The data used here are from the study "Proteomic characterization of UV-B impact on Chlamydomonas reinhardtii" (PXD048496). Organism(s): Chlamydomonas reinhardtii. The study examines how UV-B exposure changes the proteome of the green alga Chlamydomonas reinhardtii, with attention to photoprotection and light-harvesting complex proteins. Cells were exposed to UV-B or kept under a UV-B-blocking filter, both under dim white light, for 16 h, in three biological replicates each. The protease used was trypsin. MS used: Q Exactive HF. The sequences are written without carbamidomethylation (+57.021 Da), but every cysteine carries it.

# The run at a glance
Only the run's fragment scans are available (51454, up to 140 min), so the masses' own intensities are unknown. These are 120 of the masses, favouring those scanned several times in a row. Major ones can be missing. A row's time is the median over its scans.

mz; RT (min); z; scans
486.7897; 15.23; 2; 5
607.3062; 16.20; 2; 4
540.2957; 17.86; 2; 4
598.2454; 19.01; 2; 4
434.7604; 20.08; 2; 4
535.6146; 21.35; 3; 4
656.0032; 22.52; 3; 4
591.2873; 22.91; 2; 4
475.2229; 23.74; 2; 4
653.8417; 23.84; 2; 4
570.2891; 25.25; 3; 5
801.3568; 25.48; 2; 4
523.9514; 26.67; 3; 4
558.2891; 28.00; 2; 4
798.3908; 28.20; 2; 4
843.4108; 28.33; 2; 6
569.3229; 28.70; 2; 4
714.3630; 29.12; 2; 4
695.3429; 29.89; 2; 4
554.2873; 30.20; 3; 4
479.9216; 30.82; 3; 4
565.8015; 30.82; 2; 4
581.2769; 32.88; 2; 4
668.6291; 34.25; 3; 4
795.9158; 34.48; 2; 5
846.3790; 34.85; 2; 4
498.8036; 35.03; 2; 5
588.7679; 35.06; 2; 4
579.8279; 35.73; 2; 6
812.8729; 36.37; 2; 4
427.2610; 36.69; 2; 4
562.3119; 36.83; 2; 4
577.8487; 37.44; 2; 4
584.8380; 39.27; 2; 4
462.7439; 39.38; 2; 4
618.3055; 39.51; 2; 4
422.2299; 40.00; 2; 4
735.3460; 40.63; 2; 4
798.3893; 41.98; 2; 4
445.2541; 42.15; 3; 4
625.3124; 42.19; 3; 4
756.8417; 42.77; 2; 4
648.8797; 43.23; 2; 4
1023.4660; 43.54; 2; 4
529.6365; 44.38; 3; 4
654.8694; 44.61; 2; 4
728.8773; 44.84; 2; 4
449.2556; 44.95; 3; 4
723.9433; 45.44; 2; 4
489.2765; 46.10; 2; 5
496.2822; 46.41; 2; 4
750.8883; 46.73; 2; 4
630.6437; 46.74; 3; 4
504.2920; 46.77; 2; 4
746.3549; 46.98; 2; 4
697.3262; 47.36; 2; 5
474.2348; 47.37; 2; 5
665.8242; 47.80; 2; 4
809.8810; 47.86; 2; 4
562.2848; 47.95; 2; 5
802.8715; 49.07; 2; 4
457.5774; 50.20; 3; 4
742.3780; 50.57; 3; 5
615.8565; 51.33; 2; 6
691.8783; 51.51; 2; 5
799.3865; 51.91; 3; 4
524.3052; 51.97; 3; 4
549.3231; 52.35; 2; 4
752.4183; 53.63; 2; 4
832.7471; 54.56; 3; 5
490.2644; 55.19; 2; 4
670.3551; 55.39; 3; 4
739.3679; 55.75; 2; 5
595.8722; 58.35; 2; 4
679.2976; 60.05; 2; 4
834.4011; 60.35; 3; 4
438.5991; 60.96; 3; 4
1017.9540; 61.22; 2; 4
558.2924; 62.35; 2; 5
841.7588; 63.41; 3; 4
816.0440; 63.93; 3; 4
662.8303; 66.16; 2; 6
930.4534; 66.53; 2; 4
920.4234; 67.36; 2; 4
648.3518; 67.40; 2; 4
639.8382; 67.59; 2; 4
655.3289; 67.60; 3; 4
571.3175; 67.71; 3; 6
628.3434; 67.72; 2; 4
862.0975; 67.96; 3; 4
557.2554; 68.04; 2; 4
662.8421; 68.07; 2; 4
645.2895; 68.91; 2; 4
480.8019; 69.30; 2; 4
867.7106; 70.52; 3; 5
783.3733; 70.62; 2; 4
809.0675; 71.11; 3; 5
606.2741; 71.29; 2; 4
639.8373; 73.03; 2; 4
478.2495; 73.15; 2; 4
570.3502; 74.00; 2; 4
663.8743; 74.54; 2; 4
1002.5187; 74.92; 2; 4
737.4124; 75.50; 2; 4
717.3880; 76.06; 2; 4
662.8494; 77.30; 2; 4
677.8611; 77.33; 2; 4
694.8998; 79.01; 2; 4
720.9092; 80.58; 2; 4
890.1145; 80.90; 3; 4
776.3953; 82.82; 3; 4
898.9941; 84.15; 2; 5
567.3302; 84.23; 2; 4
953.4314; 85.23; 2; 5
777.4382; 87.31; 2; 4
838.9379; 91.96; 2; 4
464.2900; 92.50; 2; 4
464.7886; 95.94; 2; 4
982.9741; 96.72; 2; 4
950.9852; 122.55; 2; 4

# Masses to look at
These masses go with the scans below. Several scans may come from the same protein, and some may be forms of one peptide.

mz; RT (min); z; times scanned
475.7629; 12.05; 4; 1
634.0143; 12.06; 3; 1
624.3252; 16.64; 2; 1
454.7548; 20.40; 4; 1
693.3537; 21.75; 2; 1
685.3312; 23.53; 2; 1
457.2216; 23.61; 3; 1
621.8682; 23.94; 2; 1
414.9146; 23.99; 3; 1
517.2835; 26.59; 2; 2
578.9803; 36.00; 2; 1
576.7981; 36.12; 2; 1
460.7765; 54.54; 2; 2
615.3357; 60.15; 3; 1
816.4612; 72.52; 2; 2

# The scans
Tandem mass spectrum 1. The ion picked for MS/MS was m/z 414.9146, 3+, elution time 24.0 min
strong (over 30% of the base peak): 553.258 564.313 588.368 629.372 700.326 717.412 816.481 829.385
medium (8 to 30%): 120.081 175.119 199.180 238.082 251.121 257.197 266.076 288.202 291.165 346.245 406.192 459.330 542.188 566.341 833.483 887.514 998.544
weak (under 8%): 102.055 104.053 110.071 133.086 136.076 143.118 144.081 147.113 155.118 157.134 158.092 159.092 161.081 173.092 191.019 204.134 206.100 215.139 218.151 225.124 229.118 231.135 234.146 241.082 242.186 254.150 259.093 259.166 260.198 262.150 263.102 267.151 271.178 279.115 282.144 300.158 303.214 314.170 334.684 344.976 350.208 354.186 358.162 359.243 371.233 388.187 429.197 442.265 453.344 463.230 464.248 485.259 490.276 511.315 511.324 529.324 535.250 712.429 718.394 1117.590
What it could be:
1. LIEAVEELKAK, 99%
Source protein: alcohol dehydrogenase (adhE, Q1RS84)
Fragment annotation: 147.113 -> y1 +K | 218.151 -> y2 +A | 346.245 -> y3 +K | 459.330 -> y4 +L | 588.368 -> y5 +E | 717.412 -> y6 +E | 816.481 -> y7 +V | 887.514 -> y8 +A | 350.208 -> y6-H2O++ | 998.544 -> y9-H2O | 199.180 -> a2 | 314.170 -> internal IEA | 358.162 -> internal VEE | 429.197 -> internal EAVE | 442.265 -> internal ELKA | 102.055 -> imm E

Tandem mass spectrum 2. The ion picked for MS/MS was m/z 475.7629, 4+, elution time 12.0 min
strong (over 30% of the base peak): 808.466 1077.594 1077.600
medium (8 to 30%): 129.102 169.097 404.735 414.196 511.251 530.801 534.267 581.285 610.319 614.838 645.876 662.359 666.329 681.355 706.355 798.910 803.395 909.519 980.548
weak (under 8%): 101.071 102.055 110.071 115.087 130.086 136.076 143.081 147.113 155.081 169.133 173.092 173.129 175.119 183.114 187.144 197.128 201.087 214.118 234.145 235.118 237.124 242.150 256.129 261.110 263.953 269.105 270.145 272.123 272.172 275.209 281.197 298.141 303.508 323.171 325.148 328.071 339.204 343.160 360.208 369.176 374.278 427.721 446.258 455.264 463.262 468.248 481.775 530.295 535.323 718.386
What it could be:
1. AEAAAPVAAAPATPHAEVKK, 99%
Source protein: alcohol dehydrogenase (adhE, Q1RS84)
Fragment annotation: 147.113 -> y1 +K | 275.209 -> y2 +K | 374.278 -> y3 +V | 808.466 -> y7 | 404.735 -> y7++ | 909.519 -> y8 +T | 455.264 -> y8++ | 980.548 -> y9 +A | 1077.600 -> y10 +P | 201.087 -> b2 +AE | 272.123 -> b3 +A | 343.160 -> b4 +A | 414.196 -> b5 +A | 511.251 -> b6 +P | 610.319 -> b7 +V | 681.355 -> b8 +A | 129.102 -> y1-H2O | 130.086 -> y1-NH3 | 446.258 -> y8-H2O++ | 481.775 -> y9-H2O++ | 530.295 -> y10-H2O++ | 530.801 -> y10-NH3++ | 325.148 -> b4-H2O | 173.092 -> a2 | 115.087 -> internal AA-CO | 143.081 -> internal AA | 169.097 -> internal AP | 169.133 -> internal PV-CO | 197.128 -> internal PV | 214.118 -> internal AAA | 235.118 -> internal PH | 242.150 -> internal VAA | 270.145 -> internal PAT | 339.204 -> internal AAPV | 534.267 -> internal PHAEV | 662.359 -> internal PHAEVK | 102.055 -> imm E | 110.071 -> imm H

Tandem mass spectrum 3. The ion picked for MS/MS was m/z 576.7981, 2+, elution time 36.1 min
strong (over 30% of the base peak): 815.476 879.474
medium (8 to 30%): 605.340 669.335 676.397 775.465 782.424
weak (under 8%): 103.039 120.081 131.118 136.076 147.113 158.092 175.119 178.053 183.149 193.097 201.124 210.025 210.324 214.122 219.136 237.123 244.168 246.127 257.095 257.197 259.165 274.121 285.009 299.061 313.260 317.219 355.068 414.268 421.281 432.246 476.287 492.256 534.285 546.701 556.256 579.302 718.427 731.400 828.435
What it could be:
1. LCPILAM[Oxidation]YR, 99%
Source protein: alcohol dehydrogenase (adhE, Q1RS84)
Fragment annotation: 175.119 -> y1 +R | 556.256 -> y4 +AM[Oxidation]Y | 669.335 -> y5 +L | 782.424 -> y6 +I | 879.474 -> y7 +P | 274.121 -> b2 +LC | 158.092 -> y1-NH3 | 492.256 -> y4-CH4SO | 605.340 -> y5-CH4SO | 718.427 -> y6-CH4SO | 815.476 -> y7-CH4SO | 246.127 -> a2 | 136.076 -> imm Y

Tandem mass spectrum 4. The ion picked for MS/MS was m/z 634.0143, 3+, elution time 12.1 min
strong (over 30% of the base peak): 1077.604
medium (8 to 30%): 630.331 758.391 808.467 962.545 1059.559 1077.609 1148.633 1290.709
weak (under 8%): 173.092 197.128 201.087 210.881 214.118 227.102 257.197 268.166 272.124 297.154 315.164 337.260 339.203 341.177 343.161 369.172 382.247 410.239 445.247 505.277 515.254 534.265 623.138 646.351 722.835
The same neutral mass as scan 2, at another charge and at about the same time. Recurring here: scan 2's b2, b3, b4, y7 and y10.
What it could be:
1. AEAAAPVAAAPATPHAEVKK, 90%
Source protein: alcohol dehydrogenase (adhE, Q1RS84)
Fragment annotation: 808.467 -> y7 | 1077.604 -> y10 +PAT | 1148.633 -> y11 +A | 1290.709 -> y13 +AA | 201.087 -> b2 +AE | 272.124 -> b3 +A | 343.161 -> b4 +A | 257.197 -> y2-H2O | 962.545 -> y9-H2O | 173.092 -> a2 | 315.164 -> a4 | 197.128 -> internal PV | 214.118 -> internal AAA | 268.166 -> internal APV | 339.203 -> internal AAPV | 410.239 -> internal PVAAA | 534.265 -> internal PHAEV

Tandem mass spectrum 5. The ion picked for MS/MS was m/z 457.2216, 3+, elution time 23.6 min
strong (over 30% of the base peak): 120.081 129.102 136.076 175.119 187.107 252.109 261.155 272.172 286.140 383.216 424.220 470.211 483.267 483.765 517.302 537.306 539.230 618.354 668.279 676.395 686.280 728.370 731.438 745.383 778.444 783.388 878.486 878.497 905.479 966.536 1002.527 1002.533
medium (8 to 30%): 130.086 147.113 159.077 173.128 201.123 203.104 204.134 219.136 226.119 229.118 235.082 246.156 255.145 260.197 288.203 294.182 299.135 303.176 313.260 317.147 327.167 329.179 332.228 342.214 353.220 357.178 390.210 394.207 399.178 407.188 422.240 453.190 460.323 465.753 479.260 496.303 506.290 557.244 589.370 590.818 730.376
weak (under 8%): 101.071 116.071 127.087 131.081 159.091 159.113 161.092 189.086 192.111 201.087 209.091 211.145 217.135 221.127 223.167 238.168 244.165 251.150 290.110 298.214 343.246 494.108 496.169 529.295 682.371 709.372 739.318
What it could be:
1. NHFASEFIYNK, 99%
Source protein: alcohol dehydrogenase (adhE, Q1RS84)
Fragment annotation: 147.113 -> y1 +K | 261.155 -> y2 +N | 131.081 -> y2++ | 424.220 -> y3 +Y | 537.306 -> y4 +I | 252.109 -> b2 +NH | 399.178 -> b3 +F | 470.211 -> b4 +A | 557.244 -> b5 +S | 686.280 -> b6 +E | 129.102 -> y1-H2O | 130.086 -> y1-NH3 | 407.188 -> y3-NH3 | 235.082 -> b2-NH3 | 453.190 -> b4-NH3 | 539.230 -> b5-H2O | 668.279 -> b6-H2O | 120.081 -> imm F | 136.076 -> imm Y
Probably co-isolated: VSAASLLDVSTTTDKKGK, charge 4, m/z 456.00; its peaks: 187.107 -> b2 | 204.134 -> y2 | 329.179 -> b4 | 332.228 -> y3 | 460.323 -> y4 | 529.295 -> b6 | 676.395 -> y6 | 878.497 -> y8

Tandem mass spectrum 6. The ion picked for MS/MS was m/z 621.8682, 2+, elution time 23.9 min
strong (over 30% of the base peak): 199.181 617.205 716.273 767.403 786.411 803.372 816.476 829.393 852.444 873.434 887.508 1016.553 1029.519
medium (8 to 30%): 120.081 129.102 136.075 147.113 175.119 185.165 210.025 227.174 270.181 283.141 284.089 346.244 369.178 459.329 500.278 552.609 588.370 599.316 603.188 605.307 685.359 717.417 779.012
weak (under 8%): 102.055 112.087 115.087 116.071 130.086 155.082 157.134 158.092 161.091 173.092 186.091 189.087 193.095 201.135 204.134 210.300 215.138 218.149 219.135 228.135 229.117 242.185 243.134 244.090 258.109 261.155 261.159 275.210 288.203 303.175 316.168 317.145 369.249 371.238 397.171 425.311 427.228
Same neutral mass as scan 1, in a different charge state and at about the same time. Recurring here: that scan's y1, y2, y3, y4, y5, y6, y7 and y8.
What it could be:
1. LIEAVEELKAK, 99%
Source protein: alcohol dehydrogenase (adhE, Q1RS84)
Fragment annotation: 147.113 -> y1 +K | 218.149 -> y2 +A | 346.244 -> y3 +K | 459.329 -> y4 +L | 588.370 -> y5 +E | 717.417 -> y6 +E | 816.476 -> y7 +V | 887.508 -> y8 +A | 1016.553 -> y9 +E | 227.174 -> b2 +LI | 129.102 -> y1-H2O | 130.086 -> y1-NH3 | 500.278 -> y9-NH3++ | 199.181 -> a2 | 102.055 -> imm E

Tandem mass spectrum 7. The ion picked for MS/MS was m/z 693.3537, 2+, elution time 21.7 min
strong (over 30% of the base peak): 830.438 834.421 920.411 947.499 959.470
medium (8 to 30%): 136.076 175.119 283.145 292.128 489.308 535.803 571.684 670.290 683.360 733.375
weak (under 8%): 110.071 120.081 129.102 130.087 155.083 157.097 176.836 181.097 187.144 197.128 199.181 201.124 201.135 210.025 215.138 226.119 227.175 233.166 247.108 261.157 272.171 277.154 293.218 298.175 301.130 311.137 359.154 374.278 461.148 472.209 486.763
What it could be:
1. GAYFLTEDDKVK, 99%
Source protein: alcohol dehydrogenase (adhE, Q1RS84)
Fragment annotation: 374.278 -> y3 +KVK | 489.308 -> y4 +D | 733.375 -> y6 +ED | 834.421 -> y7 +T | 947.499 -> y8 +L | 292.128 -> b3 +GAY | 129.102 -> y1-H2O | 130.087 -> y1-NH3 | 187.144 -> internal LT-CO | 197.128 -> internal LT-H2O | 215.138 -> internal LT | 283.145 -> internal YF-CO | 311.137 -> internal YF | 359.154 -> internal DDK | 120.081 -> imm F | 136.076 -> imm Y

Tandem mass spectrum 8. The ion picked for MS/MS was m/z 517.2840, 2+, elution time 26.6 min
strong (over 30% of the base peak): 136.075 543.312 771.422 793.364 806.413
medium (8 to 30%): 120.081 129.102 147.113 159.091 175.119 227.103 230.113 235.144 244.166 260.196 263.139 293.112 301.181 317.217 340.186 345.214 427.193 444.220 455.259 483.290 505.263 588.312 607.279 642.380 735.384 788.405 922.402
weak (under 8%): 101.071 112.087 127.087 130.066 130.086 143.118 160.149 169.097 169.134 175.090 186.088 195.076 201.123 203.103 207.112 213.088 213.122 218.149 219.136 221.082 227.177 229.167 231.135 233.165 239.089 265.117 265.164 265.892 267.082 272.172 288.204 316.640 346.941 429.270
What it could be:
1. VYEVPELGK, 98%
Source protein: alcohol dehydrogenase (adhE, Q1RS84)
Fragment annotation: 147.113 -> y1 +K | 317.217 -> y3 +LG | 543.312 -> y5 +PE | 642.380 -> y6 +V | 771.422 -> y7 +E | 263.139 -> b2 +VY | 129.102 -> y1-H2O | 130.086 -> y1-NH3 | 235.144 -> a2 | 340.186 -> internal PEL | 136.075 -> imm Y

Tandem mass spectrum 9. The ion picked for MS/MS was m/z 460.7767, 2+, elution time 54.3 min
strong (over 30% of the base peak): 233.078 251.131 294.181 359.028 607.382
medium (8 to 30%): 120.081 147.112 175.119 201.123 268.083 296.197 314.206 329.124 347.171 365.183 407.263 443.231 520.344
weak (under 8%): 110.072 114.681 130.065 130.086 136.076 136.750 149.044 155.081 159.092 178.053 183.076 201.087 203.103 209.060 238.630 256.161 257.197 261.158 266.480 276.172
What it could be:
1. EAISLLFK, 99%
Source protein: alcohol dehydrogenase (adhE, Q1RS84)
Fragment annotation: 147.112 -> y1 +K | 294.181 -> y2 +F | 407.263 -> y3 +L | 520.344 -> y4 +L | 607.382 -> y5 +S | 201.087 -> b2 +EA | 130.086 -> y1-NH3 | 276.172 -> y2-H2O | 183.076 -> b2-H2O | 296.197 -> internal ISL-H2O | 314.206 -> internal ISL | 120.081 -> imm F

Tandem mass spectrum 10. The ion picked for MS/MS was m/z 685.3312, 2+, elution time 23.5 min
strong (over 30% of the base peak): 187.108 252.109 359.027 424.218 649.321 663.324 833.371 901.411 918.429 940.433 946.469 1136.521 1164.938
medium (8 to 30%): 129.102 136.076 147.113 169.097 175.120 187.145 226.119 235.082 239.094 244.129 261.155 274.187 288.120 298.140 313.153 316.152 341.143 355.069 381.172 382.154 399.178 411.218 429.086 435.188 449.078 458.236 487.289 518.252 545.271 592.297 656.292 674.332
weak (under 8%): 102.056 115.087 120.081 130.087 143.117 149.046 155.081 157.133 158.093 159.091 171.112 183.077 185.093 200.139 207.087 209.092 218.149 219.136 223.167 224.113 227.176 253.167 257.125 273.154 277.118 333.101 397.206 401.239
The same neutral mass as scan 5, at another charge and at about the same time. The peaks in common include that scan's b2, b3, y1, y2 and y3.
What it could be:
1. NHFASEFIYNK, 98%
Source protein: alcohol dehydrogenase (adhE, Q1RS84)
Fragment annotation: 147.113 -> y1 +K | 261.155 -> y2 +N | 424.218 -> y3 +Y | 252.109 -> b2 +NH | 399.178 -> b3 +F | 129.102 -> y1-H2O | 130.087 -> y1-NH3 | 244.129 -> y2-NH3 | 235.082 -> b2-NH3 | 382.154 -> b3-NH3 | 224.113 -> a2 | 288.120 -> internal ASE | 435.188 -> internal FASE | 102.056 -> imm E | 120.081 -> imm F | 136.076 -> imm Y

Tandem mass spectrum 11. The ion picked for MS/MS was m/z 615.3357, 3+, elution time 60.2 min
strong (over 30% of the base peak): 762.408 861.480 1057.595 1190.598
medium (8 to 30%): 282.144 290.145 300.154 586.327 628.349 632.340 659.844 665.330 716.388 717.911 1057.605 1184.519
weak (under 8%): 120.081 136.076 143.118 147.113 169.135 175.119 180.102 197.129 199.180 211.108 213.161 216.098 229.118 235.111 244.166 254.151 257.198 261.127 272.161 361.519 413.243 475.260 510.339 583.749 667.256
What it could be:
1. [Formyl]-LSALIM[Oxidation]NPVVESDKKR, 85%
Source protein: ATP synthase delta chain, chloroplastic (ATPD, Q42687)
Fragment annotation: 175.119 -> y1 +R | 762.408 -> y6 | 861.480 -> y7 +V | 1057.595 -> y9 +PV | 586.327 -> y10++ +N | 659.844 -> y11++ +M[Oxidation] | 716.388 -> y12++ +I | 229.118 -> b2 +[Formyl]-LS | 300.154 -> b3 +A | 413.243 -> b4 +L | 211.108 -> b2-H2O | 282.144 -> b3-H2O | 272.161 -> a3 | 169.135 -> internal PV-CO | 197.129 -> internal PV | 257.198 -> internal KK | 261.127 -> internal IM[Oxidation]

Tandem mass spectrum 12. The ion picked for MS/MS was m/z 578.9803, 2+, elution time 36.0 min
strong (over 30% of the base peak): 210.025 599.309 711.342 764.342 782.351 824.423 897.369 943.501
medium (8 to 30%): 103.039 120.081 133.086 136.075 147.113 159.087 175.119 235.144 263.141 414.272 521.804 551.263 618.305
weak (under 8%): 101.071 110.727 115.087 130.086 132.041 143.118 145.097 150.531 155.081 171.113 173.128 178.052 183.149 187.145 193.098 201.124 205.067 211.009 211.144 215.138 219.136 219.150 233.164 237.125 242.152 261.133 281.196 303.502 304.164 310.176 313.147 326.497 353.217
What it could be: no peptide assigned

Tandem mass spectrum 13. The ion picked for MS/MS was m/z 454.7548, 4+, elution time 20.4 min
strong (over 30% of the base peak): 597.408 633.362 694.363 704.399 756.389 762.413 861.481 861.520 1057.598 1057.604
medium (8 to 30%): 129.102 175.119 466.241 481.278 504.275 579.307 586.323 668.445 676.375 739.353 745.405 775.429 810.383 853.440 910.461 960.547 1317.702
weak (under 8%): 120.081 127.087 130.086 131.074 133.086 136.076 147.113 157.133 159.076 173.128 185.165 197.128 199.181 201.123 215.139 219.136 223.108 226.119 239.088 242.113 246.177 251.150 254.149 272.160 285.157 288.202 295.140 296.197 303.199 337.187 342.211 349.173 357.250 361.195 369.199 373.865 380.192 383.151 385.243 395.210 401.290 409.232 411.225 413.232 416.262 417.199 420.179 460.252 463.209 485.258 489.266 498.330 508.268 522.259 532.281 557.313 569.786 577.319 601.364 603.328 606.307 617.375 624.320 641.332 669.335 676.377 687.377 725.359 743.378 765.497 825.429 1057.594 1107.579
Relative to scan 11, the neutral mass is about 28.00 Da lighter. The peaks in common include scan 11's y1, y6, y7, y9 and y10++. Moved by the same mass: that scan's b2 to 201.123, b3 to 272.160, b4 to 385.243.
What it could be:
1. LSALIM[Oxidation]NPVVESDKKR, 99%
Source protein: ATP synthase delta chain, chloroplastic (ATPD, Q42687)
Fragment annotation: 175.119 -> y1 +R | 633.362 -> y5 | 762.413 -> y6 +E | 861.481 -> y7 +V | 960.547 -> y8 +V | 1057.598 -> y9 +P | 586.323 -> y10++ +N | 201.123 -> b2 +LS | 272.160 -> b3 +A | 385.243 -> b4 +L | 498.330 -> b5 +I | 577.319 -> y10-H2O++ | 254.149 -> b3-H2O | 173.128 -> a2 | 357.250 -> a4 | 296.197 -> internal PVV

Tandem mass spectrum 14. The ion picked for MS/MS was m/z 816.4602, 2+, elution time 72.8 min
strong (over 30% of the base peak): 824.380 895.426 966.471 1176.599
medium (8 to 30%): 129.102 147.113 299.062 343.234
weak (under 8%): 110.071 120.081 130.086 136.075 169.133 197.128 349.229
What it could be:
1. [Gln->pyro-Glu]-QLYLDAHAAPILPVK, 90%
Source protein: alcohol dehydrogenase (adhE, Q1RS84)
Fragment annotation: 147.113 -> y1 +K | 343.234 -> y3 +PV | 824.380 -> b7 | 895.426 -> b8 +A | 966.471 -> b9 +A | 1176.599 -> b11 +PI | 129.102 -> y1-H2O | 130.086 -> y1-NH3 | 197.128 -> a2 | 110.071 -> imm H | 136.075 -> imm Y

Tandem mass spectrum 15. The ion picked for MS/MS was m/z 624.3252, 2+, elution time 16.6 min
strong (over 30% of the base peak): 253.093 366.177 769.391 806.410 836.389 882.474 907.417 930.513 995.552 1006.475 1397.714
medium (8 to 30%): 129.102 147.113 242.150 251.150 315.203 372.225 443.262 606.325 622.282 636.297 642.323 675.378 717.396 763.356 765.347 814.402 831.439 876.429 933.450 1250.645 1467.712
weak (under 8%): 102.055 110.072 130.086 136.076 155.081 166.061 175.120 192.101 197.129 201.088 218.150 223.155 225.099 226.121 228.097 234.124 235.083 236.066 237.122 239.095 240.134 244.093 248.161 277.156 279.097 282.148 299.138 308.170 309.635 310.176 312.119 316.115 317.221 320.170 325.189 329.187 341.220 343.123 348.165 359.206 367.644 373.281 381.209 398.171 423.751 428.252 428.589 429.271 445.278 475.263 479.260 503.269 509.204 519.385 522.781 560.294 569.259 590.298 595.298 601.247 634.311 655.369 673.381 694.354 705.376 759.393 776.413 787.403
What it could be:
1. DHIIYYAGPAK, 99%
Source protein: fumarate hydratase (CHLRE_06g254400v5, A8HYA9)
Fragment annotation: 147.113 -> y1 +K | 218.150 -> y2 +A | 315.203 -> y3 +P | 372.225 -> y4 +G | 443.262 -> y5 +A | 606.325 -> y6 +Y | 769.391 -> y7 +Y | 882.474 -> y8 +I | 995.552 -> y9 +I | 253.093 -> b2 +DH | 366.177 -> b3 +I | 479.260 -> b4 +I | 642.323 -> b5 +Y | 876.429 -> b7 +YA | 933.450 -> b8 +G | 129.102 -> y1-H2O | 130.086 -> y1-NH3 | 235.083 -> b2-H2O | 348.165 -> b3-H2O | 225.099 -> a2 | 155.081 -> internal GP | 223.155 -> internal HI-CO | 226.121 -> internal AGP | 251.150 -> internal HI | 277.156 -> internal IY | 398.171 -> internal YYA | 110.072 -> imm H | 136.076 -> imm Y

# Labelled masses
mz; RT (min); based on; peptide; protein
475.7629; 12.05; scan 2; AEAAAPVAAAPATPHAEVKK; adhE
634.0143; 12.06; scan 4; AEAAAPVAAAPATPHAEVKK; adhE
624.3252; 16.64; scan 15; DHIIYYAGPAK; fumarate hydratase (A8HYA9)
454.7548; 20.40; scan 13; LSALIM[Oxidation]NPVVESDKKR; ATPD
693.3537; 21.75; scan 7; GAYFLTEDDKVK; adhE
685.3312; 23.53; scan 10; NHFASEFIYNK; adhE
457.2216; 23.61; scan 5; NHFASEFIYNK; adhE
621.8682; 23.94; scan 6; LIEAVEELKAK; adhE
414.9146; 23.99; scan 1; LIEAVEELKAK; adhE
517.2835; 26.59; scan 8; VYEVPELGK; adhE
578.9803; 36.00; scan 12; unassigned; -
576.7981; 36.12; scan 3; LCPILAM[Oxidation]YR; adhE
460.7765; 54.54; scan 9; EAISLLFK; adhE
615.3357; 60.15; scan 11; [Formyl]-LSALIM[Oxidation]NPVVESDKKR; ATPD
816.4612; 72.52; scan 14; [Gln->pyro-Glu]-QLYLDAHAAPILPVK; adhE

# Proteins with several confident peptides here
- Scans 1, 2, 3, 4, 5, 6, 7, 8, 9, 10 and 14: 8 peptides of alcohol dehydrogenase (adhE, Q1RS84). These scans cover residues 54-73, 146-156, 347-358, 414-422, 654-662, 751-758, 870-880 and 931-945 of its 954 residues.